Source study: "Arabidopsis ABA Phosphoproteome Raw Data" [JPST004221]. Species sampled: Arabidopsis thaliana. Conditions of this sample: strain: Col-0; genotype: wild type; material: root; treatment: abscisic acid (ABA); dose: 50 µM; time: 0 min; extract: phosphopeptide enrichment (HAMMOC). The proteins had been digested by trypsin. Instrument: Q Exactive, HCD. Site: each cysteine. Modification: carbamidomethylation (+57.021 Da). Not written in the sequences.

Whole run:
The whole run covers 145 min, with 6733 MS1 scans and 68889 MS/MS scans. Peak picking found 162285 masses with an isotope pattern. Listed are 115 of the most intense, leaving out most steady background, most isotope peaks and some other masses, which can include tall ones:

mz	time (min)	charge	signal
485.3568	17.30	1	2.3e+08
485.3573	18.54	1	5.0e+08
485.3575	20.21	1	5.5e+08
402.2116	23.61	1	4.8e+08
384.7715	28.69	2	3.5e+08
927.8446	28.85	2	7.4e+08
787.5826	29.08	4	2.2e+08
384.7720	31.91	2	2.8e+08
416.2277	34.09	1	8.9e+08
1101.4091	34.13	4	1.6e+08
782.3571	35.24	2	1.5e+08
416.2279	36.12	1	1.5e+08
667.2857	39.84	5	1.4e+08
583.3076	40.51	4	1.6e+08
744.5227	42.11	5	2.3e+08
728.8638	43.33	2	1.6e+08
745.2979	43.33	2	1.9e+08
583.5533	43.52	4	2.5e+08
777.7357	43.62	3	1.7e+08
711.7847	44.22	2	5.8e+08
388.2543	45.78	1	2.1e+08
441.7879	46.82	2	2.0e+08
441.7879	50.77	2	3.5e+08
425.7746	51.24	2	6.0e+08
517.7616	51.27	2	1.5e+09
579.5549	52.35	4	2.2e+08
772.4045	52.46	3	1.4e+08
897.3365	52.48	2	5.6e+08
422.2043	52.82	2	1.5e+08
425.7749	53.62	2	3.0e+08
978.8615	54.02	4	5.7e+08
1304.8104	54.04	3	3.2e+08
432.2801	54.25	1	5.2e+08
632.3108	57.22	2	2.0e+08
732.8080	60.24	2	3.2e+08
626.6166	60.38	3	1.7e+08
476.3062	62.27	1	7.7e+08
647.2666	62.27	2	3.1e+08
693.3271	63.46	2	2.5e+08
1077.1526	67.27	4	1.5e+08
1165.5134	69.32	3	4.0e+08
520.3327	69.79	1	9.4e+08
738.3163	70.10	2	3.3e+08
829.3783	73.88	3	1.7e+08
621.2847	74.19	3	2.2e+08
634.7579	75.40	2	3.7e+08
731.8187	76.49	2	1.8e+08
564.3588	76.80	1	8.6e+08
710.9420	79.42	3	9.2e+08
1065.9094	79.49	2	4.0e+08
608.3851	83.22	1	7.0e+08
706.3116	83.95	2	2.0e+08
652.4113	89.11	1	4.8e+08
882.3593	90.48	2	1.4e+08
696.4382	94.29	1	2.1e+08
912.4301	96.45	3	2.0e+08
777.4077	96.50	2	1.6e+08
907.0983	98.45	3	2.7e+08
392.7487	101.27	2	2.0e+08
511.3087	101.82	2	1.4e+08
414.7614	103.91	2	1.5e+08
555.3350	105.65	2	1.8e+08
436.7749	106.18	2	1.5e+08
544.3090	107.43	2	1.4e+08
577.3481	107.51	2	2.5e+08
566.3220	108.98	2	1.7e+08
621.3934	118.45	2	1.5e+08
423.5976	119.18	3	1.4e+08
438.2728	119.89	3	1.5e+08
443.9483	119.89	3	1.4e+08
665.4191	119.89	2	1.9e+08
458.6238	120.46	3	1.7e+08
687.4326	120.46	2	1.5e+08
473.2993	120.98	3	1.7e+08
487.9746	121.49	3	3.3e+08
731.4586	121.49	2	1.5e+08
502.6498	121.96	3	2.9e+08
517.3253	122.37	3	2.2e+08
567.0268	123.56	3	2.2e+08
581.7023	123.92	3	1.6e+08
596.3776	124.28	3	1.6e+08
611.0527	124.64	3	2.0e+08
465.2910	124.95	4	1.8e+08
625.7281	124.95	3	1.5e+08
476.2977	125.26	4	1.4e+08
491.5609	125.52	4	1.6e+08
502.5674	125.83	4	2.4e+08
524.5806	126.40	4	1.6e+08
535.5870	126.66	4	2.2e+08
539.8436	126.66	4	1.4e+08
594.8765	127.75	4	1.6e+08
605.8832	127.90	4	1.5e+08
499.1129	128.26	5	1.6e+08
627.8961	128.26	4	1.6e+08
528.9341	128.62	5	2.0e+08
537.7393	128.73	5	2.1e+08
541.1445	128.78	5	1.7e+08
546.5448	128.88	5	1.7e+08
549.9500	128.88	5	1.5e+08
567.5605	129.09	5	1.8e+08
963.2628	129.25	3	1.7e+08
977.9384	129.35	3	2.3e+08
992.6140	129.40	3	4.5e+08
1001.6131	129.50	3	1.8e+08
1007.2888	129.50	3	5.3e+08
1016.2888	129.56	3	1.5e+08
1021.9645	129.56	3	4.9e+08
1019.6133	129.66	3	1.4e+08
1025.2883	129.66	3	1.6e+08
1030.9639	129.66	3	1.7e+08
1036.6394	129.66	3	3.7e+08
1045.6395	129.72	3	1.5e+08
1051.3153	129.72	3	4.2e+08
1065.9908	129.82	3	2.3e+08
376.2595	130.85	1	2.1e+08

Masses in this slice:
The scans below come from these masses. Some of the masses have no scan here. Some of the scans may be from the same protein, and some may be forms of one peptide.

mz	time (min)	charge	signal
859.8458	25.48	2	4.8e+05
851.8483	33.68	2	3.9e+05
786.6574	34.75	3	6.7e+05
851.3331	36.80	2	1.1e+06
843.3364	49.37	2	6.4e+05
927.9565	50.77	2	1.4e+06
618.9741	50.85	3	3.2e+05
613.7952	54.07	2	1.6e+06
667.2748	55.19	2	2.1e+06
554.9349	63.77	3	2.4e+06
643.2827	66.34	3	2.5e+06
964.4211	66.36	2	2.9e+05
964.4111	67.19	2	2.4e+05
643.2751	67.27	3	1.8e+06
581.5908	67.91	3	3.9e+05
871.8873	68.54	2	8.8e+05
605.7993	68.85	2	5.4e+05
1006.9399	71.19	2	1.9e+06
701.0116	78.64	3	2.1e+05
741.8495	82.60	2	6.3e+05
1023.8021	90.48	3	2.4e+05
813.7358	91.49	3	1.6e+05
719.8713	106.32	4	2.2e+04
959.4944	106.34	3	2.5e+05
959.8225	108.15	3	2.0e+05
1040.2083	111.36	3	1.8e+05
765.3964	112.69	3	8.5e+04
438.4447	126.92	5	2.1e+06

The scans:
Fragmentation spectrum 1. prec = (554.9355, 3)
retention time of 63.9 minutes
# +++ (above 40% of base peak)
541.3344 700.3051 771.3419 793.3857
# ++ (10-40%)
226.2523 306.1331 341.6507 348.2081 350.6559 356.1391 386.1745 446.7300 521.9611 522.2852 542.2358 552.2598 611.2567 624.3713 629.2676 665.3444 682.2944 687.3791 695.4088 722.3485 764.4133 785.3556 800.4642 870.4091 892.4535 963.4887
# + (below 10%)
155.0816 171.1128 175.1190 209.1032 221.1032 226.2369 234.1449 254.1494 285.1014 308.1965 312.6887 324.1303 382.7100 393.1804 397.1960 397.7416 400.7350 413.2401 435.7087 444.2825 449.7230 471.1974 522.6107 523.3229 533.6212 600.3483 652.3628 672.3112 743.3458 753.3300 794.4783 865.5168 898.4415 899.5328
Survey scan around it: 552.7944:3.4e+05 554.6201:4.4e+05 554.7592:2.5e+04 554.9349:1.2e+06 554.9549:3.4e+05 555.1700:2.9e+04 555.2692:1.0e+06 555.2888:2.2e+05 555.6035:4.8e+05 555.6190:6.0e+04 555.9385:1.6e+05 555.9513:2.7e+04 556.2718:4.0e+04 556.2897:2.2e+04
Peak assignments:
y2 +SK	234.1449
y4 +PI	444.2825
y5 +P	541.3344
y6 +T[Phospho]	722.3485
y7 +A	793.3857
y7 2+	397.1960
y8 +V	892.4535
y8 2+	446.7300
y9 +A	963.4887
b2 +HA	209.1032
b3 +D	324.1303
b4 +F	471.1974
b5 +A	542.2358
b6 +S	629.2676
b7 +A	700.3051
b7 2+	350.6559
b8 +A	771.3419
b8 2+	386.1745
b9 +V	870.4091
b9 2+	435.7087
y5-H2O	523.3229
y6-H3PO4	624.3713
y6-H3PO4 2+	312.6887
y7-H3PO4	695.4088
y7-H3PO4 2+	348.2081
y8-H3PO4	794.4783
y8-H3PO4 2+	397.7416
y9-H3PO4	865.5168
b6-H2O	611.2567
b6-H2O 2+	306.1331
b7-H2O	682.2944
b7-H2O 2+	341.6507
b8-H2O	753.3300
a7	672.3112
a8	743.3458
AV internal	171.1128
PPI internal	308.1965
Rank 1: HADFASAAVAT[Phospho]PPISK (99%)
Protein: non-specific serine/threonine protein kinase (C24_LOCUS16788, A0A5S9XNV1)

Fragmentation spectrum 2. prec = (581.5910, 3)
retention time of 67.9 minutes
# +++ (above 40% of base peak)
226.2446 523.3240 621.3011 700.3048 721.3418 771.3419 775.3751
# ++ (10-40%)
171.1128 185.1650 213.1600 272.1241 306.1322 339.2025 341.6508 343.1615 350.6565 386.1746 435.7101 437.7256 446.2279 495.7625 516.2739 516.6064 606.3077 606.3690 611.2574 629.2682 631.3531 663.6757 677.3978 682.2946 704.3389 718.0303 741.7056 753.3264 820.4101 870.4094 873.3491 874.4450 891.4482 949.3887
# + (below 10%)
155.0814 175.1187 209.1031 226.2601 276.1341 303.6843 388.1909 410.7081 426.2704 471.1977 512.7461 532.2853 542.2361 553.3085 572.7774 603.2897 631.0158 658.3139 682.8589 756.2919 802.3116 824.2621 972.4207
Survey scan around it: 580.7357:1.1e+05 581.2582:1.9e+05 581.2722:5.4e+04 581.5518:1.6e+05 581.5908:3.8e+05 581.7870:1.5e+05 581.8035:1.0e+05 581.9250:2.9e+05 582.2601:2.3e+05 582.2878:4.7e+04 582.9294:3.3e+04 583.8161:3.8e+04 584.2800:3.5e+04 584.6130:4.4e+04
Against scan 1, this peptide measures about 79.97 Da heavier. Shared peaks include scan 1's b5, b6, b7, b7 2+, b8, b8 2+, b9 and b9 2+. Moved by the same mass: that scan's y5 to 621.3011, y6 to 802.3116, y7 to 873.3491, y8 to 972.4207.
Peak assignments:
y5	621.3011
y6 +T[Phospho]	802.3116
y7 +A	873.3491
y8 +V	972.4207
b2 +HA	209.1031
b4 +DF	471.1977
b5 +A	542.2361
b6 +S	629.2682
b7 +A	700.3048
b7 2+	350.6565
b8 +A	771.3419
b8 2+	386.1746
b9 +V	870.4094
b9 2+	435.7101
y4-H3PO4	426.2704
y5-H3PO4	523.3240
y5-H2O	603.2897
y6-H3PO4	704.3389
y7-H3PO4	775.3751
y7-H3PO4 2+	388.1909
y8-H3PO4	874.4450
y8-H3PO4 2+	437.7256
b6-H2O	611.2574
b6-H2O 2+	306.1322
b7-H2O	682.2946
b7-H2O 2+	341.6508
b8-H2O	753.3264
b11-H3PO4 2+	512.7461
AV internal	171.1128
Rank 1: HADFASAAVAT[Phospho]PPIS[Phospho]K (99%)
Protein: non-specific serine/threonine protein kinase (C24_LOCUS16788, A0A5S9XNV1)

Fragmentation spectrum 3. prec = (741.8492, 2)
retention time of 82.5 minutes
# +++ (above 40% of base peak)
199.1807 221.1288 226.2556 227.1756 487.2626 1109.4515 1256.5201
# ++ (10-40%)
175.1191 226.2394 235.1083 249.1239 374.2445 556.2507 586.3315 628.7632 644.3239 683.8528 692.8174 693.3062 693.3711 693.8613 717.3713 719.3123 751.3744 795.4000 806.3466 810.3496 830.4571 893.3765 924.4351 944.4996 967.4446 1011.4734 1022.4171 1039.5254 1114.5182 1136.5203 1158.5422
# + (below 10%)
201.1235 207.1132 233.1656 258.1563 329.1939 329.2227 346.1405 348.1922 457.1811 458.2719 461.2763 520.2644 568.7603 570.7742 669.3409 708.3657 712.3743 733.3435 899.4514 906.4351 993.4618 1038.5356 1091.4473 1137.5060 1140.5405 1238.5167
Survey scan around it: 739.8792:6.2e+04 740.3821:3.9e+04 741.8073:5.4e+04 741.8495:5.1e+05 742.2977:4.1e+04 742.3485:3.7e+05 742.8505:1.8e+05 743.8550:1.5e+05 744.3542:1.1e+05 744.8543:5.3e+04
Peak assignments:
y1 +R	175.1191
y3 +TT[Phospho]	457.1811
y4 +V	556.2507
y5 +Y	719.3123
y6 +S	806.3466
y7 +S	893.3765
y8 +E	1022.4171
y9 +S	1109.4515
y10 +F	1256.5201
y10 2+	628.7632
b2 +LL	227.1756
b3 +F	374.2445
b4 +S	461.2763
y2-H3PO4	258.1563
y4-H3PO4	458.2719
y6-H3PO4	708.3657
y7-H3PO4	795.4000
y8-H3PO4	924.4351
y9-H3PO4	1011.4734
y9-H2O	1091.4473
y10-H3PO4	1158.5422
y10-H2O	1238.5167
a2	199.1807
VT internal	201.1235
FS-CO internal	207.1132
FS internal	235.1083
LFS internal	348.1922
Rank 1: LLFSESSYVTT[Phospho]R (95%); alternatively LLFSESSYVT[Phospho]TR (5%)
Positional isomers that this scan does not fully resolve.
Protein: non-specific serine/threonine protein kinase (C24_LOCUS16788, A0A5S9XNV1)

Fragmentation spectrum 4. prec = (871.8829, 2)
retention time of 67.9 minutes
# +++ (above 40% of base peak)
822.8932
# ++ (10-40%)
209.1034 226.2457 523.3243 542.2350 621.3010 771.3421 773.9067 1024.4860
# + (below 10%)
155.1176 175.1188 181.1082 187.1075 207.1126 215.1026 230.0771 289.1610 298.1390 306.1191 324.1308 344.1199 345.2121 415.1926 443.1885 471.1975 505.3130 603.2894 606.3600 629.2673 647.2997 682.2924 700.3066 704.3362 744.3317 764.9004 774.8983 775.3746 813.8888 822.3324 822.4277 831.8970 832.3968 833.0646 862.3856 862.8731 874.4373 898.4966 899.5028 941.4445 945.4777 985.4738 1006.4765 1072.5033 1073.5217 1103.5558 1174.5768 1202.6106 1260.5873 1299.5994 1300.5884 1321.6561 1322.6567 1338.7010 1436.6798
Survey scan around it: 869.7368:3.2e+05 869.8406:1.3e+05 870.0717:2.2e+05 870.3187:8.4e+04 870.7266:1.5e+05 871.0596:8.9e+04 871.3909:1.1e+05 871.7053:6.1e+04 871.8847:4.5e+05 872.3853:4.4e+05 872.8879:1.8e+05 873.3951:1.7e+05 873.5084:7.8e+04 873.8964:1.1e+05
Same neutral mass as scan 2, at another charge and at about the same time. The peaks in common include that scan's b2, b4, b5, b6, b7, b8 and y5.
Peak assignments:
y5	621.3010
b2 +HA	209.1034
b3 +D	324.1308
b4 +F	471.1975
b5 +A	542.2350
b6 +S	629.2673
b7 +A	700.3066
b8 +A	771.3421
b10 +VA	941.4445
y5-H3PO4	523.3243
y5-H2O	603.2894
y6-H3PO4	704.3362
y7-H3PO4	775.3746
y8-H3PO4	874.4373
y9-H3PO4	945.4777
y11-H3PO4	1103.5558
y12-H3PO4	1174.5768
y13-H3PO4	1321.6561
y14-H3PO4	1436.6798
b3-H2O	306.1191
b7-H2O	682.2924
b11-H3PO4	1024.4860
a2	181.1082
parent-H3PO4 2+	822.8932
parent-H2O 2+	862.8731
y13-H3PO4 isotope	1322.6567
Rank 1: HADFASAAVAT[Phospho]PPIS[Phospho]K (99%)
Protein: non-specific serine/threonine protein kinase (C24_LOCUS16788, A0A5S9XNV1)

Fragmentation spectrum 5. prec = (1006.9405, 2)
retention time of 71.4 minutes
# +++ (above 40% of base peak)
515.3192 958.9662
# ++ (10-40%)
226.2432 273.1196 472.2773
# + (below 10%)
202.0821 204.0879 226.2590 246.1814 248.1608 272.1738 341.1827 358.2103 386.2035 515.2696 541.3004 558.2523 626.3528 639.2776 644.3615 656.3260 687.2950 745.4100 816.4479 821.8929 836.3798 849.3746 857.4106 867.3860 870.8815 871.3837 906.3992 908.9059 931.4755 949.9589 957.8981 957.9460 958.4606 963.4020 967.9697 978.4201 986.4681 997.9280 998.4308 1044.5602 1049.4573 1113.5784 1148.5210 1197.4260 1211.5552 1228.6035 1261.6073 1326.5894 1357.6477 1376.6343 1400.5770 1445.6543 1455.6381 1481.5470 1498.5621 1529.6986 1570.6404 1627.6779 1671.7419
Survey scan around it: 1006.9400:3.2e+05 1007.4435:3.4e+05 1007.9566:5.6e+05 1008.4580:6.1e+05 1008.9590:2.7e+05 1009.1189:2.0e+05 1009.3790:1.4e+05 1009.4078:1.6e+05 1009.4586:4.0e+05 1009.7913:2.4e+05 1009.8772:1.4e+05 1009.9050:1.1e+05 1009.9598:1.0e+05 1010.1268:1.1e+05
Peak assignments:
y2 +TK	248.1608
y5 +PGL	515.3192
y6 +E	644.3615
y7 +T	745.4100
y8 +A	816.4479
y9 +D	931.4755
y10 +L	1044.5602
y11 +S[Phospho]	1211.5552
y12 +D	1326.5894
y13 +E	1455.6381
y14 +D	1570.6404
y15 +G	1627.6779
y16 2+ +L	870.8815
y17 2+ +A	906.3992
b2 +SN	202.0821
b3 +A	273.1196
b4 +L	386.2035
b6 +GD	558.2523
b7 +E	687.2950
b11	1197.4260
b14 +ATE	1498.5621
y6-H2O	626.3528
y11-H3PO4	1113.5784
y12-H3PO4	1228.6035
y13-H3PO4	1357.6477
y15-H3PO4	1529.6986
y16-H3PO4 2+	821.8929
y17-H3PO4 2+	857.4106
b14-H3PO4	1400.5770
b14-NH3	1481.5470
a4	358.2103
parent-H3PO4 2+	957.9460
parent-H2O 2+	997.9280
parent-NH3 2+	998.4308
y16 2+ isotope	871.3837
Rank 1: SNALGDEDS[Phospho]LDATEPGLTK (99%)
Protein: ENHANCER OF AG-4 protein 2 (HUA2, Q9XER9)

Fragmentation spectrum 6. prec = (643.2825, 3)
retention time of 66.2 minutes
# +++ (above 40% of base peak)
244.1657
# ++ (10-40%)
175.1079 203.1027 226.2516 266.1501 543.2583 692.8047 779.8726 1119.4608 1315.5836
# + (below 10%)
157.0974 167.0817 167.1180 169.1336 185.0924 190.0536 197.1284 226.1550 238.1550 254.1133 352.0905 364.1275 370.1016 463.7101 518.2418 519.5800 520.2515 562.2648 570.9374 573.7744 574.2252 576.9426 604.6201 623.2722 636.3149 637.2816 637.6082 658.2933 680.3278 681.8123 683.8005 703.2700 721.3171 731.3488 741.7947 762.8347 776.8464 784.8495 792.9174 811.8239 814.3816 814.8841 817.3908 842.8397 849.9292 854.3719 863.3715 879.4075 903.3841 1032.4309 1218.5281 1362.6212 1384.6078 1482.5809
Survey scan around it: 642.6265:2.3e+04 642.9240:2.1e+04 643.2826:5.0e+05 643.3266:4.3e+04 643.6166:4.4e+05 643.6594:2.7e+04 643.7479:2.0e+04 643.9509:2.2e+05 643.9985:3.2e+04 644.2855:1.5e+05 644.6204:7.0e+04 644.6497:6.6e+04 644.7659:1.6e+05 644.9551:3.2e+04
Peak assignments:
y2 +PK	244.1657
y6	680.3278
y7 +H	817.3908
y10 2+ +SLE	573.7744
y12 +SE	1362.6212
y12 2+	681.8123
y13 2+ +V	731.3488
y14 2+ +P	779.8726
y14 3+	520.2515
y15 2+ +S[Phospho]	863.3715
b2 +TT	203.1027
b3 +S[Phospho]	370.1016
b15 2+	842.8397
y2-H2O	226.1550
y15-H3PO4 2+	814.3816
y15-H2O 2+	854.3719
b2-H2O	185.0924
b3-H2O	352.0905
a2	175.1079
parent-H2O 3+	637.2816
parent-NH3 3+	637.6082
PV-CO internal	169.1336
PV internal	197.1284
S[Phospho]PV internal	364.1275
y15-H3PO4 2+ isotope	814.8841
Rank 1: TTS[Phospho]PVSESLEHSSFDPK (99%)
Protein: ENHANCER OF AG-4 protein 2 (HUA2, Q9XER9)

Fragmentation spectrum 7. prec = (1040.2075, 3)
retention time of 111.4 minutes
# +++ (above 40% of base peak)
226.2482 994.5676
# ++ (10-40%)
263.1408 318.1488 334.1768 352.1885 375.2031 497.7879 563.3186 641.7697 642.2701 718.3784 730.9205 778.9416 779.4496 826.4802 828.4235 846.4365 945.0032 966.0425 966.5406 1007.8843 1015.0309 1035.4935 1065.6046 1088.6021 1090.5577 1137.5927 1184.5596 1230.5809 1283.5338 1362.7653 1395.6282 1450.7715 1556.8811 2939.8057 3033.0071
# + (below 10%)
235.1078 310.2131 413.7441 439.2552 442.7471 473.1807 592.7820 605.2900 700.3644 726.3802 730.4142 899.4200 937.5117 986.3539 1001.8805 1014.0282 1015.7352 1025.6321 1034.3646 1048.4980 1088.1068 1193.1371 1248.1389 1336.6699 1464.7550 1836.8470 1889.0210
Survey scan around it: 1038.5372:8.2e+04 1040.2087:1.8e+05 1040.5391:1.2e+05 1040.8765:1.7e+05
Peak assignments:
y8	826.4802
y8 2+	413.7441
y10 +PA	994.5676
y10 2+	497.7879
y11 +A	1065.6046
y14 +PSL	1362.7653
y15 2+ +P	730.4142
y16 +P	1556.8811
y16 2+	778.9416
y20 2+	1015.0309
b6	605.2900
b7 +L	718.3784
b8 +Q	846.4365
b10 +PF	1090.5577
y20-H3PO4 2+	966.0425
y22-H3PO4 2+	1088.1068
b7-H2O	700.3644
b8-H2O	828.4235
b14-H3PO4	1464.7550
b17-NH3	1836.8470
PVL internal	310.2131
PPPT[Phospho] internal	473.1807
PPPSLA internal	563.3186
y15 2+ isotope	730.9205
y16 2+ isotope	779.4496
y20-H3PO4 2+ isotope	966.5406
y22-H3PO4 2+ isotope	1088.6021
Rank 1: SYGTPVLQPFPPPT[Phospho]PPPSLAPAPTGPVISR (90%)
Protein: mRNA-decapping enzyme-like protein (At1g08370, Q9SJF3)

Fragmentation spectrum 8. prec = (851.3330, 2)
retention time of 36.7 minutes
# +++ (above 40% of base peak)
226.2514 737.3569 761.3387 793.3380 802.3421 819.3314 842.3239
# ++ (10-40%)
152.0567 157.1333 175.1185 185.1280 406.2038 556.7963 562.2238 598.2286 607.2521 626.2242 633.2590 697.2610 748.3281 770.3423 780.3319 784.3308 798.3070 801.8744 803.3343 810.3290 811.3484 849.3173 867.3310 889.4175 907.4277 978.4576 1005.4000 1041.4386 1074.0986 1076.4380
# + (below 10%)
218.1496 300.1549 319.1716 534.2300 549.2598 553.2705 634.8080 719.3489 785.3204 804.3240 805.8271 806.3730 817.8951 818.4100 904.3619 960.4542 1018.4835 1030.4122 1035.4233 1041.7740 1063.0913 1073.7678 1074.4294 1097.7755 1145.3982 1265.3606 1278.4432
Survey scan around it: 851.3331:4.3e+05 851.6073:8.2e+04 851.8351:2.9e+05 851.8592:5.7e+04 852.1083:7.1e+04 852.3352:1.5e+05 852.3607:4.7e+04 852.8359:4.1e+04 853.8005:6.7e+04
Peak assignments:
y1 +R	175.1185
y3 +GS	319.1716
y4 +S	406.2038
y5 +F	553.2705
y7 +PS	737.3569
y8 +S[Phospho]	904.3619
y9 +T	1005.4000
y10 +A	1076.4380
y11 2+ +H	607.2521
b5	626.2242
b6 +A	697.2610
b7 +T	798.3070
y7-H2O	719.3489
y8-H3PO4	806.3730
y9-H3PO4	907.4277
y10-H3PO4	978.4576
b5-CH4SO	562.2238
b6-CH4SO	633.2590
b8-H3PO4	867.3310
b11-H2O	1278.4432
a5	598.2286
parent-H3PO4 2+	802.3421
parent-CH4SO 2+	819.3314
parent-H2O 2+	842.3239
Rank 1: [Gln->pyro-Glu]-QTM[Oxidation]EHATS[Phospho]PSFSGSR (98%)
Protein: ENHANCER OF AG-4 protein 2 (HUA2, Q9XER9)

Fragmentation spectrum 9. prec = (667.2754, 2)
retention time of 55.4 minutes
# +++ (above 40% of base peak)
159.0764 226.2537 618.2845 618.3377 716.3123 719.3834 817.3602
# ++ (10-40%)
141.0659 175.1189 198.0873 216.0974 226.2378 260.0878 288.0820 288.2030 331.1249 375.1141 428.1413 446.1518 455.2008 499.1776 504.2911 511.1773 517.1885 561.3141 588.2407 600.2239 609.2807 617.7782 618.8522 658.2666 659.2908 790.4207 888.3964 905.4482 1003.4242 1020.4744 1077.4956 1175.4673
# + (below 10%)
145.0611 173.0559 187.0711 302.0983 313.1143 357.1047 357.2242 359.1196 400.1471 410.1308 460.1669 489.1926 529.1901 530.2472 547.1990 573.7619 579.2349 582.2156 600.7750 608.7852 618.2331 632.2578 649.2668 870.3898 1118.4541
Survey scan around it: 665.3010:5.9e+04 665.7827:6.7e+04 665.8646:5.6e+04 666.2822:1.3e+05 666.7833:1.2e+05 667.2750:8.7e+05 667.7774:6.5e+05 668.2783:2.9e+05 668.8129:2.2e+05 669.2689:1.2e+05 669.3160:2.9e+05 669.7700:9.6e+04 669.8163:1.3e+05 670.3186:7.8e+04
Peak assignments:
y1 +R	175.1189
y2 +L	288.2030
y3 +S[Phospho]	455.2008
y5 +GF	659.2908
y6 +G	716.3123
y7 +T	817.3602
y8 +A	888.3964
y9 +D	1003.4242
y10 +D	1118.4541
y11 +G	1175.4673
y11 2+	588.2407
b2 +AS	159.0764
b3 +G	216.0974
b4 +D	331.1249
b5 +D	446.1518
b6 +A	517.1885
b7 +T	618.2331
y3-H3PO4	357.2242
y4-H3PO4	504.2911
y5-H3PO4	561.3141
y6-H3PO4	618.3377
y7-H3PO4	719.3834
y8-H3PO4	790.4207
y8-H2O	870.3898
y9-H3PO4	905.4482
y10-H3PO4	1020.4744
y11-H3PO4	1077.4956
y11-H2O 2+	579.2349
b2-H2O	141.0659
b3-H2O	198.0873
b4-H2O	313.1143
b5-H2O	428.1413
b6-H2O	499.1776
b7-H2O	600.2239
a6	489.1926
parent-H3PO4 2+	618.2845
parent-H2O 2+	658.2666
SG internal	145.0611
GD internal	173.0559
DA internal	187.0711
SGD internal	260.0878
GDD internal	288.0820
DDA internal	302.0983
GDDA internal	359.1196
SGDD internal	375.1141
Rank 1: ASGDDATGGFS[Phospho]LR (99%)
Protein: ENHANCER OF AG-4 protein 2 (HUA2, Q9XER9)

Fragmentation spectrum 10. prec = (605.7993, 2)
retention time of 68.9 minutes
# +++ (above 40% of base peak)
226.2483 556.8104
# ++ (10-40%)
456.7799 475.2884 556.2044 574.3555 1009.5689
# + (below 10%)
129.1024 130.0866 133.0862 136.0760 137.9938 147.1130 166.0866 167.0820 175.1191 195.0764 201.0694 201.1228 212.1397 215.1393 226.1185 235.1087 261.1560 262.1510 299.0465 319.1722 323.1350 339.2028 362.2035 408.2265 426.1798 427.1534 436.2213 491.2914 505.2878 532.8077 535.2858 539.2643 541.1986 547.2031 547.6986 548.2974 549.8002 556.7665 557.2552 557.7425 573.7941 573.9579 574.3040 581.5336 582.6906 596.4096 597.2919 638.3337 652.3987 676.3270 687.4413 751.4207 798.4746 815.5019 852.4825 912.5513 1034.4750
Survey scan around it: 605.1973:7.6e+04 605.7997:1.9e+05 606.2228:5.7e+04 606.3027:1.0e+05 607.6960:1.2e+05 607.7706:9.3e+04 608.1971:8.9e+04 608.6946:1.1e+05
Peak assignments:
y1 +K	147.1130
y2 +N	261.1560
y3 +T	362.2035
y4 +L	475.2884
y5 +V	574.3555
y6 +L	687.4413
y7 +Q	815.5019
y8 +P	912.5513
y8 2+	456.7799
b2 +MS[Phospho]	299.0465
y1-H2O	129.1024
y1-NH3	130.0866
y7-NH3	798.4746
y9-H3PO4 2+	491.2914
b2-H3PO4	201.0694
b4-H3PO4	426.1798
b5-H3PO4	539.2643
b6-H3PO4	638.3337
b7-H3PO4	751.4207
parent-H3PO4 2+	556.8104
parent-NH3 2+	597.2919
LT internal	215.1393
PQ internal	226.1185
PQL internal	339.2028
Rank 1: MS[Phospho]PQLVLTNK (99%)
Protein: ENHANCER OF AG-4 protein 2 (HUA2, Q9XER9)

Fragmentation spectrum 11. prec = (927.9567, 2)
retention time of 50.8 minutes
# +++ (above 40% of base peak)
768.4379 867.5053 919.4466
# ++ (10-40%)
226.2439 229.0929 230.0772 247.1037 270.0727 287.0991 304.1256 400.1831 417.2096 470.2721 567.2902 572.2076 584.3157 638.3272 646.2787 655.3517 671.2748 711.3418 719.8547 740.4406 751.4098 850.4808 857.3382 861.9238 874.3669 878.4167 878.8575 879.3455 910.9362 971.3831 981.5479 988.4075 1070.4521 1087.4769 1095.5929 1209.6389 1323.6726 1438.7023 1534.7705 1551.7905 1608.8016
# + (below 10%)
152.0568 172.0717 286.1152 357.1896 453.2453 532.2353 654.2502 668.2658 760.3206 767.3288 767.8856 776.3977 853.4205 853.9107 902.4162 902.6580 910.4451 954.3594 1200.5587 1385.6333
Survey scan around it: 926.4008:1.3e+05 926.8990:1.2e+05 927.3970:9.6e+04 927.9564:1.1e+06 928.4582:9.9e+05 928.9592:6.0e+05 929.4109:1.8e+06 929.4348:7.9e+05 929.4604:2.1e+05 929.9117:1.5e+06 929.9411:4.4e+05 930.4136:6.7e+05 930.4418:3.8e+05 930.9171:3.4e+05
Peak assignments:
y2 +NN	247.1037
y3 +G	304.1256
y4 +L	417.2096
y5 +D	532.2353
y6 +N	646.2787
y7 +N	760.3206
y8 +N	874.3669
y9 +N	988.4075
y10 +V	1087.4769
y11 +I	1200.5587
y13 +NA	1385.6333
b3 +KNN	357.1896
b4 +I	470.2721
b5 +N	584.3157
b6 +A	655.3517
b7 +I	768.4379
b8 +V	867.5053
b9 +N	981.5479
b10 +N	1095.5929
b11 +N	1209.6389
b12 +N	1323.6726
b13 +D	1438.7023
b13 2+	719.8547
b14 +L	1551.7905
b14 2+	776.3977
b15 +G	1608.8016
b16 2+ +N	861.9238
y2-H2O	229.0929
y2-NH3	230.0772
y3-H2O	286.1152
y3-NH3	287.0991
y4-NH3	400.1831
y8-NH3	857.3382
y9-NH3	971.3831
y10-NH3	1070.4521
b4-NH3	453.2453
b5-NH3	567.2902
b6-NH3	638.3272
b7-NH3	751.4098
b8-NH3	850.4808
b13-NH3 2+	711.3418
b14-NH3	1534.7705
b14-NH3 2+	767.8856
b16-NH3 2+	853.4205
a7	740.4406
parent-NH3 2+	919.4466
GN internal	172.0717
Rank 1: KNNINAIVNNNNDLGNN (99%)
Protein: Trihelix transcription factor ASIL2 (ASIL2, Q9LJG8)

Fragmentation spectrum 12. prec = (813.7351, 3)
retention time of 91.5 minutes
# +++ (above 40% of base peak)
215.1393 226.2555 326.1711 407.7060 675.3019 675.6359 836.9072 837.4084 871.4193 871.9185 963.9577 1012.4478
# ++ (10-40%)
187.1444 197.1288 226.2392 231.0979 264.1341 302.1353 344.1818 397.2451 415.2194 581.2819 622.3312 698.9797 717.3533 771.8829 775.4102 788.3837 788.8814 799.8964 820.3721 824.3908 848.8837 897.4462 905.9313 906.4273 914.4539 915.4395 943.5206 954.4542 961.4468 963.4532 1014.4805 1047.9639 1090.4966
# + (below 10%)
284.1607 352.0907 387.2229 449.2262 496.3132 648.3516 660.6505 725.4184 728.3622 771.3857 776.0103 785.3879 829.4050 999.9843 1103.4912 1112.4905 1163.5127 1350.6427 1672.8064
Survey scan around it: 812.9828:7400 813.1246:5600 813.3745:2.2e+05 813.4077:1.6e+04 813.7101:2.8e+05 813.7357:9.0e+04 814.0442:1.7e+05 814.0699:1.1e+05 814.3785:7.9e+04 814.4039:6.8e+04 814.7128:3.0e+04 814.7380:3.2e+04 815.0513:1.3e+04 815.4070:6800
Peak assignments:
y7	717.3533
y8 2+ +P	407.7060
y15 2+	820.3721
y16 2+ +G	848.8837
b2 +IT	215.1393
y9-H2O	897.4462
y9-H2O 2+	449.2262
y15-H3PO4 2+	771.3857
y16-H3PO4 2+	799.8964
y19-H3PO4 2+	914.4539
b2-H2O	197.1288
b4-H2O	397.2451
b5-H2O	496.3132
b8-H2O	725.4184
a2	187.1444
y15-H3PO4 2+ isotope	771.8829
Rank 1: ITVTVASAGPPSYS[Phospho]LTPPGNSSQK (35%); alternatively ITVTVASAGPPSYSLT[Phospho]PPGNSSQK (30%); alternatively ITVTVASAGPPS[Phospho]YSLTPPGNSSQK (20%)
Positional isomers that this scan does not fully resolve.
Protein: Trihelix transcription factor ASIL2 (ASIL2, Q9LJG8)

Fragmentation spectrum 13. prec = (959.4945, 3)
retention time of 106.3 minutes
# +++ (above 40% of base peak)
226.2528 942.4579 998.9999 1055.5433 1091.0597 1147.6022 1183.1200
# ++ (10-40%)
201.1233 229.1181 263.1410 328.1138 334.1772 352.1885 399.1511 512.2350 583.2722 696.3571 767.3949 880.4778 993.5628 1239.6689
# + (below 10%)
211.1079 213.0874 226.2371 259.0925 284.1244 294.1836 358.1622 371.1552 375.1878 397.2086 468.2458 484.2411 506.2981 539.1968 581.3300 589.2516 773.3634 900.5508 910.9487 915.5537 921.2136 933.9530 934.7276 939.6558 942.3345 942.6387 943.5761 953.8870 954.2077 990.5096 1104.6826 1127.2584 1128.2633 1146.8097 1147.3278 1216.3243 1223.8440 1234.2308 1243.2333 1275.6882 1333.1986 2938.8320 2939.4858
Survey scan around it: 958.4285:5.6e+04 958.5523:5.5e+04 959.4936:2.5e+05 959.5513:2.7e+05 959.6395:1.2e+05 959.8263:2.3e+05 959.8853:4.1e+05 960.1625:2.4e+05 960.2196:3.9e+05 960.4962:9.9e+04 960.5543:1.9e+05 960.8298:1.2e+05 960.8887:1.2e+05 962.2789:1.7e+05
Peak assignments:
y18 2+	773.3634
y21 2+ +PIQ	942.4579
y22 2+ +L	998.9999
y23 2+ +L	1055.5433
y24 2+ +A	1091.0597
y25 2+ +L	1147.6022
y26 2+ +A	1183.1200
y27 2+ +L	1239.6689
b2 +DP	213.0874
b3 +D	328.1138
b4 +A	399.1511
b5 +L	512.2350
b6 +A	583.2722
b7 +L	696.3571
b8 +A	767.3949
b9 +L	880.4778
b10 +L	993.5628
y21-NH3 2+	933.9530
a4	371.1552
a5	484.2411
PDA internal	284.1244
PDAL internal	397.2086
PDALA internal	468.2458
PDALAL internal	581.3300
Rank 1: DPDALALALLPIQASGGGNNSSGRPTGGGGR (90%)
Protein: Trihelix transcription factor ASIL2 (ASIL2, Q9LJG8)

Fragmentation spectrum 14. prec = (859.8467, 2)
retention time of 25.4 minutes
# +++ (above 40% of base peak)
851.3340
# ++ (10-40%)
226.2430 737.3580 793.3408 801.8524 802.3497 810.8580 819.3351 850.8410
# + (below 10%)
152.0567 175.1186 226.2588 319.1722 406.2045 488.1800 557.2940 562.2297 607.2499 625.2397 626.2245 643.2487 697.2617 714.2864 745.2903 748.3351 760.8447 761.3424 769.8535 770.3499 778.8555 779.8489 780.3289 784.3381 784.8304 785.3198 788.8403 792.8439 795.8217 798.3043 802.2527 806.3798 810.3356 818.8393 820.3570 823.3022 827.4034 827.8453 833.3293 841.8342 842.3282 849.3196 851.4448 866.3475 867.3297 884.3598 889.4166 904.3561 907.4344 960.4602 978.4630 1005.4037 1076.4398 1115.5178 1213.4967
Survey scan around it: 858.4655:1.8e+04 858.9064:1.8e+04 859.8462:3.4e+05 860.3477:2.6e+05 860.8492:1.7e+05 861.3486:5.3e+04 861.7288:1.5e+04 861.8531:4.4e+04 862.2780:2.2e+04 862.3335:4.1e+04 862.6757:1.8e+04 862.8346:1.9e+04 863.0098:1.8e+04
Compared with scan 8, the neutral mass is about 17.03 Da heavier. Shared peaks include scan 8's y1, y3, y4, y7, y8, y9, y10 and y11 2+. Shifted by that mass: scan 8's b5 to 643.2487, b6 to 714.2864.
Peak assignments:
y1 +R	175.1186
y3 +GS	319.1722
y4 +S	406.2045
y7 +PSF	737.3580
y8 +S[Phospho]	904.3561
y9 +T	1005.4037
y10 +A	1076.4398
y11 +H	1213.4967
y11 2+	607.2499
y13 2+ +M[Oxidation]E	745.2903
y14 2+ +T	795.8217
b5	643.2487
b6 +A	714.2864
y8-H3PO4	806.3798
y9-H3PO4	907.4344
y10-H3PO4	978.4630
y11-H3PO4	1115.5178
b4-H2O	488.1800
b5-H2O	625.2397
b5-NH3	626.2245
b6-NH3	697.2617
b7-NH3	798.3043
b8-H3PO4	884.3598
parent-H3PO4 2+	810.8580
parent-CH4SO 2+	827.8453
parent-H2O 2+	850.8410
parent-NH3 2+	851.3340
Rank 1: QTM[Oxidation]EHATS[Phospho]PSFSGSR (99%)
Protein: ENHANCER OF AG-4 protein 2 (HUA2, Q9XER9)

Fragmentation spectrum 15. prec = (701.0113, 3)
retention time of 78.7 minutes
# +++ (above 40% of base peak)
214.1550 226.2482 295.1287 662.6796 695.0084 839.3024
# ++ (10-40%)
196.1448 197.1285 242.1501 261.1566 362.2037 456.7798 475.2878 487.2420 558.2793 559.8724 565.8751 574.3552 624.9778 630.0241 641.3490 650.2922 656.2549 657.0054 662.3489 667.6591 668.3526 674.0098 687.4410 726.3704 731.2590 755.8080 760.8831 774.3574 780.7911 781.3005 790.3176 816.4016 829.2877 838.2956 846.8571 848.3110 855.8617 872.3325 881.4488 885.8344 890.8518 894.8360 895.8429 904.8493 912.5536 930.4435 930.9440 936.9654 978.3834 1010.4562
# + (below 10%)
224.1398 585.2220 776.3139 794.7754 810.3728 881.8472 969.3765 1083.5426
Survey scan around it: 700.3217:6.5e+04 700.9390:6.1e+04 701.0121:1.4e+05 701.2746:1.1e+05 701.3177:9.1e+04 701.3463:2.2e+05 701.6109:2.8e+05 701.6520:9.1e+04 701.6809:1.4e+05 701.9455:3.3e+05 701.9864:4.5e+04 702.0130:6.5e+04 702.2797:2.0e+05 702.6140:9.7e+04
Against scan 10, this peptide measures about 890.43 Da heavier. Shared peaks include that scan's y2, y3, y4, y5, y6, y8 and y8 2+.
Peak assignments:
y2 +NK	261.1566
y3 +T	362.2037
y4 +L	475.2878
y5 +V	574.3552
y6 +L	687.4410
y8 +PQ	912.5536
y8 2+	456.7798
y12 2+	726.3704
y15 2+ +LQS[Phospho]	930.4435
b2 +QI	242.1501
b5 +LQS[Phospho]	650.2922
y13-H3PO4 2+	760.8831
y15-H3PO4 2+	881.4488
b2-H2O	224.1398
a2	214.1550
parent-H3PO4 3+	668.3526
parent-H2O 3+	695.0084
y15 2+ isotope	930.9440
Rank 1: QILQS[Phospho]PKM[Oxidation]S[Phospho]PQLVLTNK (99%)
Protein: ENHANCER OF AG-4 protein 2 (HUA2, Q9XER9)

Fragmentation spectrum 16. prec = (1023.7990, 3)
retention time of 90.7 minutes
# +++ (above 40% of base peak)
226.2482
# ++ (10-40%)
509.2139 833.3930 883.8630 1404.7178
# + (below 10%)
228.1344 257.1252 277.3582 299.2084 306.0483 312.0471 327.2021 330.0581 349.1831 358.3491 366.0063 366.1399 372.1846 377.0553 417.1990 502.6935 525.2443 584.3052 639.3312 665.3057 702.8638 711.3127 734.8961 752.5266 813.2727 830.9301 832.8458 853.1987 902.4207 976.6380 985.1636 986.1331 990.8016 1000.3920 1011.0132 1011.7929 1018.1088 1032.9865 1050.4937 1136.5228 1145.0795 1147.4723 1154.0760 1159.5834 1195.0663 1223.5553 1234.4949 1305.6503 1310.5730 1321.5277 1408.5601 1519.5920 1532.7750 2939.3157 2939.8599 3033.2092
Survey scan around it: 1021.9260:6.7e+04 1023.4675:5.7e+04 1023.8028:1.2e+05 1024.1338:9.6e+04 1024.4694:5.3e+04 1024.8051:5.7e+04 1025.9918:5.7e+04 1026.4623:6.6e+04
Peak assignments:
y3 +SSR	349.1831
y4 +C	509.2139
y6 +GV	665.3057
y8 +PA	833.3930
y8 2+	417.1990
y9 +S[Phospho]	1000.3920
y10 +F	1147.4723
y11 +S	1234.4949
y12 +S	1321.5277
y13 +S	1408.5601
y15 2+ +QQ	832.8458
b3 +GGL	228.1344
b4 +V	327.2021
b7 +EGA	584.3052
b13	1305.6503
b14 +V	1404.7178
b14 2+	702.8638
b15 +Q	1532.7750
b16 2+ +Q	830.9301
y9-H3PO4	902.4207
y10-H3PO4 2+	525.2443
y11-H3PO4	1136.5228
y12-H3PO4	1223.5553
y13-H3PO4	1310.5730
y14-NH3	1519.5920
a4	299.2084
parent-H3PO4 3+	990.8016
QQ internal	257.1252
Rank 1: GGLVEGAGKPEYFVQQSSSFS[Phospho]PAGVCSSR selected as M+1 (99%)
Protein: ENHANCER OF AG-4 protein 2 (HUA2, Q9XER9)

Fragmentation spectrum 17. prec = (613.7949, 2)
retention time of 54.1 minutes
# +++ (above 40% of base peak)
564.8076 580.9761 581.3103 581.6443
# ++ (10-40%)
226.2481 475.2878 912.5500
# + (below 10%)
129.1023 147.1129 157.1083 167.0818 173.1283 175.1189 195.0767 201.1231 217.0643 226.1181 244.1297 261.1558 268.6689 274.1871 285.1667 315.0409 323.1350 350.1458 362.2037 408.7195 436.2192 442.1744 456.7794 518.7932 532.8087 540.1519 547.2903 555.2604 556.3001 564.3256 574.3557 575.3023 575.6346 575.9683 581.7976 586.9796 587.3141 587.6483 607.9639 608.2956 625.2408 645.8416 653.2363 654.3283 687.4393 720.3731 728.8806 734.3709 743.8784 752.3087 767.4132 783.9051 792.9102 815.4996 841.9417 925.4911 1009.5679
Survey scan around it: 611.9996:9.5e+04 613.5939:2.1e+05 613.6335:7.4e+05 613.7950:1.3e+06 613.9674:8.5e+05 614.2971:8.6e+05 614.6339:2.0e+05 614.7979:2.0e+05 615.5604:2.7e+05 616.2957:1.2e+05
Compared with scan 10, this peptide measures about 15.99 Da heavier. Shared peaks include that scan's y2, y3, y4, y5, y6, y7, y8 and y8 2+. Moved by the same mass: scan 10's b2 to 315.0409.
Peak assignments:
y1 +K	147.1129
y2 +N	261.1558
y3 +T	362.2037
y4 +L	475.2878
y5 +V	574.3557
y6 +L	687.4393
y7 +Q	815.4996
y8 +P	912.5500
y8 2+	456.7794
b2 +M[Oxidation]S[Phospho]	315.0409
b4 +PQ	540.1519
b5 +L	653.2363
b6 +V	752.3087
y1-H2O	129.1023
y2-NH3	244.1297
b2-H3PO4	217.0643
b4-H3PO4	442.1744
b5-H3PO4	555.2604
b6-H3PO4	654.3283
b7-H3PO4	767.4132
a5	625.2408
parent-H3PO4 2+	564.8076
parent-CH4SO 2+	581.7976
Rank 1: M[Oxidation]S[Phospho]PQLVLTNK (99%)
Protein: ENHANCER OF AG-4 protein 2 (HUA2, Q9XER9)

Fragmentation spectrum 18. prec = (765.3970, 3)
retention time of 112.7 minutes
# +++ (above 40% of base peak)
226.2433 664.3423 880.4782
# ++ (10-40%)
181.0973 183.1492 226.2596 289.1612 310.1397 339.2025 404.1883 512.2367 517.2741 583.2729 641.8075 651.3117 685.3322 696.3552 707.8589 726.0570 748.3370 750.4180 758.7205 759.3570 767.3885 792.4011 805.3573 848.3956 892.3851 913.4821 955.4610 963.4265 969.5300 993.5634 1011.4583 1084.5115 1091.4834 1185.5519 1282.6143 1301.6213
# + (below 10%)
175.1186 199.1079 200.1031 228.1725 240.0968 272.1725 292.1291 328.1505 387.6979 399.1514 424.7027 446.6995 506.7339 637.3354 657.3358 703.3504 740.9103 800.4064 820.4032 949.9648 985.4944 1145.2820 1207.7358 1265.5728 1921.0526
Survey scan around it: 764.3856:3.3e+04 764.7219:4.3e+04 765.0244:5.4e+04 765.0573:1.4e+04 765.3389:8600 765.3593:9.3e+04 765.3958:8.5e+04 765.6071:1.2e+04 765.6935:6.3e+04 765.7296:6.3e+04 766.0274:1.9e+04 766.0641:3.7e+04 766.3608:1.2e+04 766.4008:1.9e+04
Against scan 13, the neutral mass is about 582.29 Da lighter. Shared peaks include scan 13's b4, b5, b6, b7, b8, b9 and b10. Shifted by that mass, divided by the ion's charge: that scan's y21 2+ to 651.3117 (y14 2+ here), y22 2+ to 707.8589 (y15 2+ here).
Peak assignments:
y1 +R	175.1186
y8	748.3370
y9 +G	805.3573
y10 +S	892.3851
y10 2+	446.6995
y11 +A	963.4265
y12 +Q	1091.4834
y14 +PI	1301.6213
y14 2+	651.3117
y15 2+ +L	707.8589
b4	399.1514
b5 +L	512.2367
b6 +A	583.2729
b7 +L	696.3552
b8 +A	767.3885
b9 +L	880.4782
b10 +L	993.5634
PIQ internal	339.2025
Rank 1: DPDALALALLPIQASGGGNNSSGR (99%)
Protein: Trihelix transcription factor ASIL2 (ASIL2, Q9LJG8)

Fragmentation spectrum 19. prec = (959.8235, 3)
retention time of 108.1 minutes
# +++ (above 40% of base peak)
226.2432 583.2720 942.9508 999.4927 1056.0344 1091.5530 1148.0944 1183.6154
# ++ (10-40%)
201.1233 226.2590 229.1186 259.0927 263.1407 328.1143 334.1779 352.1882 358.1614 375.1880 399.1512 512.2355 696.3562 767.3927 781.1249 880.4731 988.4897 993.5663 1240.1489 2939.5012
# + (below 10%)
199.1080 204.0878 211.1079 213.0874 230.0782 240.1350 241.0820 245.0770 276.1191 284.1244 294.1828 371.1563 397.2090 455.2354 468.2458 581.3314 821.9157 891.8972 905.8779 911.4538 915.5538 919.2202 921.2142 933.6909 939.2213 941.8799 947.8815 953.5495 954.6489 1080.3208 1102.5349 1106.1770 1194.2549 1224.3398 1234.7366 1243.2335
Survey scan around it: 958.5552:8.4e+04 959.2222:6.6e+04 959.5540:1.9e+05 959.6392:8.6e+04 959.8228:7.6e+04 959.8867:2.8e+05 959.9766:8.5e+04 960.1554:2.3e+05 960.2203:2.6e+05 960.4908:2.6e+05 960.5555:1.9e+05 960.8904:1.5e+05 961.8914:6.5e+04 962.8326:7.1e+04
Against scan 13, this peptide measures about 0.99 Da heavier. Recurring here: that scan's b3, b4, b5, b6, b7, b8, b9 and b10. Moved by the same mass, divided by the ion's charge: that scan's y21 2+ to 942.9508, y22 2+ to 999.4927, y23 2+ to 1056.0344, y24 2+ to 1091.5530, y25 2+ to 1148.0944.
Peak assignments:
y11	988.4897
y12 +N	1102.5349
y21 2+	942.9508
y22 2+ +L	999.4927
y23 2+ +L	1056.0344
y24 2+ +A	1091.5530
y25 2+ +L	1148.0944
y26 2+ +A	1183.6154
y27 2+ +L	1240.1489
b2 +DP	213.0874
b3 +D	328.1143
b4 +A	399.1512
b5 +L	512.2355
b6 +A	583.2720
b7 +L	696.3562
b8 +A	767.3927
b9 +L	880.4731
b10 +L	993.5663
a4	371.1563
PT internal	199.1080
N[Deamidated]N internal	230.0782
PDA internal	284.1244
PDAL internal	397.2090
PDALA internal	468.2458
PDALAL internal	581.3314
Rank 1: DPDALALALLPIQASGGGN[Deamidated]NSSGRPTGGGGR (60%); alternatively DPDALALALLPIQASGGGNN[Deamidated]SSGRPTGGGGR (25%); alternatively something unlisted (15%)
Positional isomers that this scan does not fully resolve.
Protein: Trihelix transcription factor ASIL2 (ASIL2, Q9LJG8)

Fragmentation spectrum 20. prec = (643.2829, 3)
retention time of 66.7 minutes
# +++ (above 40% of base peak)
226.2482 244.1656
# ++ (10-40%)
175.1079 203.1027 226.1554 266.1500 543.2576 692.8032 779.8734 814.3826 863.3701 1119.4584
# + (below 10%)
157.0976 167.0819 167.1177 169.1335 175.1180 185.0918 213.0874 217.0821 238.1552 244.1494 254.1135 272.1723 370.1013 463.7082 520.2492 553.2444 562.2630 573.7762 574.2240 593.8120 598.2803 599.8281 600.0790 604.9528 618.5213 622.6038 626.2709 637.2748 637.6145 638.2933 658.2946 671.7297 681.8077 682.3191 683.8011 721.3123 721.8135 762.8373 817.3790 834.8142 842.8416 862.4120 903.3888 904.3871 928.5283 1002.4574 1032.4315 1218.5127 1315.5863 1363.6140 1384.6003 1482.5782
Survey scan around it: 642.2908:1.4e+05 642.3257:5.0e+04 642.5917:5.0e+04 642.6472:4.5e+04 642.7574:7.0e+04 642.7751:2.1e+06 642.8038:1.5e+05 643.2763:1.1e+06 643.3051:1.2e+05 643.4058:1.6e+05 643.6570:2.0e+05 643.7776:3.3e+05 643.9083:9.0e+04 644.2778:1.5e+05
Same precursor as scan 6 and at about the same time. Shared peaks include scan 6's b15 2+, y2, y7, y10 2+, y12 2+, y14 2+, y14 3+ and y15 2+.
Peak assignments:
y2 +PK	244.1656
y7	817.3790
y10 2+ +SLE	573.7762
y11 2+ +E	638.2933
y12 2+ +S	681.8077
y14 2+ +PV	779.8734
y14 3+	520.2492
y15 2+ +S[Phospho]	863.3701
b2 +TT	203.1027
b3 +S[Phospho]	370.1013
b15 2+	842.8416
y2-H2O	226.1554
y15-H3PO4 2+	814.3826
b2-H2O	185.0918
a2	175.1079
parent-H2O 3+	637.2748
DP internal	213.0874
SE internal	217.0821
parent-H2O 3+ isotope	637.6145
Rank 1: TTS[Phospho]PVSESLEHSSFDPK (90%)
Protein: ENHANCER OF AG-4 protein 2 (HUA2, Q9XER9)

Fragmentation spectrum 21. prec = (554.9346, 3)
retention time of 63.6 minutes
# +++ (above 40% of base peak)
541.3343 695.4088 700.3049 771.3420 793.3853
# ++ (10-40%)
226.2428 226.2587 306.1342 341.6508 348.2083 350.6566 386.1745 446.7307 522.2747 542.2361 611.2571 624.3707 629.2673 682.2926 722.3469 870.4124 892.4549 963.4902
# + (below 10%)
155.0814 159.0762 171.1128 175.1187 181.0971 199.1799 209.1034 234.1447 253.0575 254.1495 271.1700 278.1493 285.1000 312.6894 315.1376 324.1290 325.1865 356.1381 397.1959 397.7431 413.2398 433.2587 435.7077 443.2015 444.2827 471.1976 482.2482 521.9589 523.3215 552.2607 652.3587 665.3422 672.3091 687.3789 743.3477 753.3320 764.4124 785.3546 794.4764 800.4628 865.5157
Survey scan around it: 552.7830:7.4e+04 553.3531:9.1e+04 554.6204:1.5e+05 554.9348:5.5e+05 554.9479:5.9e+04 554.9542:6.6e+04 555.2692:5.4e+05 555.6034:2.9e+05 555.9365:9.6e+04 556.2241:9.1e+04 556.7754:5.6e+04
Same precursor as scan 1 and at about the same time. Shared peaks include that scan's y4, y5, y6, y7, y7 2+, y8, y8 2+ and y9.
Peak assignments:
y2 +SK	234.1447
y4 +PI	444.2827
y5 +P	541.3343
y5 2+	271.1700
y6 +T[Phospho]	722.3469
y7 +A	793.3853
y7 2+	397.1959
y8 +V	892.4549
y8 2+	446.7307
y9 +A	963.4902
y9 2+	482.2482
b2 +HA	209.1034
b3 +D	324.1290
b4 +F	471.1976
b5 +A	542.2361
b6 +S	629.2673
b6 2+	315.1376
b7 +A	700.3049
b7 2+	350.6566
b8 +A	771.3420
b8 2+	386.1745
b9 +V	870.4124
b9 2+	435.7077
y5-H2O	523.3215
y6-H3PO4	624.3707
y6-H3PO4 2+	312.6894
y7-H3PO4	695.4088
y7-H3PO4 2+	348.2083
y8-H3PO4	794.4764
y8-H3PO4 2+	397.7431
y9-H3PO4	865.5157
y9-H3PO4 2+	433.2587
b6-H2O	611.2571
b6-H2O 2+	306.1342
b7-H2O	682.2926
b7-H2O 2+	341.6508
b8-H2O	753.3320
a4	443.2015
a7	672.3091
a8	743.3477
parent-H3PO4 3+	522.2747
AS internal	159.0762
AV internal	171.1128
AT[Phospho] internal	253.0575
Rank 1: HADFASAAVAT[Phospho]PPISK (99%)
Protein: non-specific serine/threonine protein kinase (C24_LOCUS16788, A0A5S9XNV1)

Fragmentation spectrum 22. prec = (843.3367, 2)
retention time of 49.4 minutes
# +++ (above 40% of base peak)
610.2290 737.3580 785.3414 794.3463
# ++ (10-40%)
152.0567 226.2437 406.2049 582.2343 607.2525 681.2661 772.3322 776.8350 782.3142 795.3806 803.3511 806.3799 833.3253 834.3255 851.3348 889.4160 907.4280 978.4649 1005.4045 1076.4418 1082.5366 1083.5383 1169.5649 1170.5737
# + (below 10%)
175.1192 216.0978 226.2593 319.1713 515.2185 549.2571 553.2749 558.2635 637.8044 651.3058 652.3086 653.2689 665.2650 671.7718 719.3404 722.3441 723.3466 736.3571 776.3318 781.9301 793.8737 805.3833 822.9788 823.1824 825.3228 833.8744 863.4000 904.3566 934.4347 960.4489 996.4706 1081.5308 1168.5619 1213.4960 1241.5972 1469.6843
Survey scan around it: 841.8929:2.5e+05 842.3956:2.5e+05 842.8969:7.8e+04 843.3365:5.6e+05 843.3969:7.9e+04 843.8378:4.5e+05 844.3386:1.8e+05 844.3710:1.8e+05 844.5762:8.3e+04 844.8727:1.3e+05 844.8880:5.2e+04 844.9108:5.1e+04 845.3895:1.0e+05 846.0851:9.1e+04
Against scan 8, the neutral mass is about 15.99 Da lighter. Recurring here: that scan's y3, y4, y5, y7, y8, y9, y10 and y11 2+. Moved by the same mass: that scan's b5 to 610.2290, b6 to 681.2661, b7 to 782.3142.
Peak assignments:
y1 +R	175.1192
y3 +GS	319.1713
y4 +S	406.2049
y5 +F	553.2749
y7 +PS	737.3580
y8 +S[Phospho]	904.3566
y9 +T	1005.4045
y10 +A	1076.4418
y11 +H	1213.4960
y11 2+	607.2525
y12 2+ +E	671.7718
b5	610.2290
b6 +A	681.2661
b7 +T	782.3142
y7-H2O	719.3404
y8-H3PO4	806.3799
y9-H3PO4	907.4280
y10-H3PO4	978.4649
y11-H3PO4 2+	558.2635
b8-H3PO4	851.3348
a5	582.2343
a6	653.2689
parent-H3PO4 2+	794.3463
parent-H2O 2+	834.3255
Rank 1: [Gln->pyro-Glu]-QTMEHATS[Phospho]PSFSGSR (99%)
Protein: ENHANCER OF AG-4 protein 2 (HUA2, Q9XER9)
Probably co-isolated: SQNNASPYVAFNQDK [z=2] - b2 216.0978, b5 515.2185, y5 651.3058, y6 722.3441, y9 1081.5308, y10 1168.5619

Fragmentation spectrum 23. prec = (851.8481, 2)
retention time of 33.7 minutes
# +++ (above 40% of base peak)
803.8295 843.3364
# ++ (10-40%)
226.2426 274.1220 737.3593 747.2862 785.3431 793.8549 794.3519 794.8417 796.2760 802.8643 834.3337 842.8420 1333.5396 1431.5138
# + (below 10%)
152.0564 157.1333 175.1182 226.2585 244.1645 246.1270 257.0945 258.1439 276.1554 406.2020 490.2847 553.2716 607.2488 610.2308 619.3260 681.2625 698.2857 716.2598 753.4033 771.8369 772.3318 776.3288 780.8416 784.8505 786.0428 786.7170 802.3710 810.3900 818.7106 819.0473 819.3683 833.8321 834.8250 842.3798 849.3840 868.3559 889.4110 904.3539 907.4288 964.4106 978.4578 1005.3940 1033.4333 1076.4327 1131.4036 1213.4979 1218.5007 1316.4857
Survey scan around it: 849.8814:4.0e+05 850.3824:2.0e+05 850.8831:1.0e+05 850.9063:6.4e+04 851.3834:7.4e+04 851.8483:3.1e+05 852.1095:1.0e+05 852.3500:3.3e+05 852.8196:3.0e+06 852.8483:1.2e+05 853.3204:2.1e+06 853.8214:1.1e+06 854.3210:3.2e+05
Against scan 14, this peptide measures about 16.00 Da lighter. Shared peaks include scan 14's y1, y4, y7, y8, y9, y10, y11 and y11 2+. Moved by the same mass: scan 14's b6 to 698.2857.
Peak assignments:
y1 +R	175.1182
y4 +SGS	406.2020
y5 +F	553.2716
y7 +PS	737.3593
y8 +S[Phospho]	904.3539
y9 +T	1005.3940
y10 +A	1076.4327
y11 +H	1213.4979
y11 2+	607.2488
b6	698.2857
y9-H3PO4	907.4288
y10-H3PO4	978.4578
b5-NH3	610.2308
b6-NH3	681.2625
b8-H3PO4	868.3559
parent-H3PO4 2+	802.8643
parent-H2O 2+	842.8420
parent-NH3 2+	843.3364
Rank 1: QTMEHATS[Phospho]PSFSGSR (95%)
Protein: ENHANCER OF AG-4 protein 2 (HUA2, Q9XER9)

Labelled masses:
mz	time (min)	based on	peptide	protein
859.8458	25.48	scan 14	QTM[Oxidation]EHATS[Phospho]PSFSGSR	HUA2
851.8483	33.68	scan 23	QTMEHATS[Phospho]PSFSGSR	HUA2
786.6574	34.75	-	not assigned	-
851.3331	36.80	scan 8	[Gln->pyro-Glu]-QTM[Oxidation]EHATS[Phospho]PSFSGSR	HUA2
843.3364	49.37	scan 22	[Gln->pyro-Glu]-QTMEHATS[Phospho]PSFSGSR	HUA2
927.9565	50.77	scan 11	KNNINAIVNNNNDLGNN	ASIL2
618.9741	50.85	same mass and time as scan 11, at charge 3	KNNINAIVNNNNDLGNN	ASIL2
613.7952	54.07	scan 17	M[Oxidation]S[Phospho]PQLVLTNK	HUA2
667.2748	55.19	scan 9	ASGDDATGGFS[Phospho]LR	HUA2
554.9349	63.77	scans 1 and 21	HADFASAAVAT[Phospho]PPISK	non-specific serine/threonine protein kinase (A0A5S9XNV1)
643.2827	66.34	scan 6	TTS[Phospho]PVSESLEHSSFDPK	HUA2
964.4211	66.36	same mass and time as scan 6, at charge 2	TTS[Phospho]PVSESLEHSSFDPK	HUA2
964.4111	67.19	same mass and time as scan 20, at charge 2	TTS[Phospho]PVSESLEHSSFDPK	HUA2
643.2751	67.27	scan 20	TTS[Phospho]PVSESLEHSSFDPK	HUA2
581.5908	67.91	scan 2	HADFASAAVAT[Phospho]PPIS[Phospho]K	non-specific serine/threonine protein kinase (A0A5S9XNV1)
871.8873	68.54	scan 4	HADFASAAVAT[Phospho]PPIS[Phospho]K	non-specific serine/threonine protein kinase (A0A5S9XNV1)
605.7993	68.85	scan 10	MS[Phospho]PQLVLTNK	HUA2
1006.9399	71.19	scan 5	SNALGDEDS[Phospho]LDATEPGLTK	HUA2
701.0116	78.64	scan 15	QILQS[Phospho]PKM[Oxidation]S[Phospho]PQLVLTNK	HUA2
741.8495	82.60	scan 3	LLFSESSYVTT[Phospho]R (site uncertain)	non-specific serine/threonine protein kinase (A0A5S9XNV1)
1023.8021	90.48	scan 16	GGLVEGAGKPEYFVQQSSSFS[Phospho]PAGVCSSR selected as M+1	HUA2
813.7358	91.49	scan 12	ITVTVASAGPPSYS[Phospho]LTPPGNSSQK (site uncertain)	ASIL2
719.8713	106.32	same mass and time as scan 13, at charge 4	DPDALALALLPIQASGGGNNSSGRPTGGGGR	ASIL2
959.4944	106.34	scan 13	DPDALALALLPIQASGGGNNSSGRPTGGGGR	ASIL2
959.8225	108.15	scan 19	DPDALALALLPIQASGGGN[Deamidated]NSSGRPTGGGGR (site uncertain)	ASIL2
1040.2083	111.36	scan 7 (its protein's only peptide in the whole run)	SYGTPVLQPFPPPT[Phospho]PPPSLAPAPTGPVISR	At1g08370 (rests on one peptide)
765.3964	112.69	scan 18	DPDALALALLPIQASGGGNNSSGR	ASIL2
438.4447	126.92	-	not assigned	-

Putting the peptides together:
- Scans 1, 2, 3, 4 and 21: 2 peptides of non-specific serine/threonine protein kinase (C24_LOCUS16788, A0A5S9XNV1). These scans cover residues 60-75 and 314-325 of its 481 residues.
- Scans 5, 6, 8, 9, 10, 14, 15, 16, 17, 20, 22 and 23: 7 peptides of ENHANCER OF AG-4 protein 2 (HUA2, Q9XER9). These scans cover residues 113-131, 189-205, 388-402, 537-553, 910-922 and 1189-1217 of its 1392 residues.
- Scans 11, 12, 13, 18 and 19: 4 peptides of Trihelix transcription factor ASIL2 (ASIL2, Q9LJG8). These scans cover residues 26-80 and 427-443 of its 443 residues.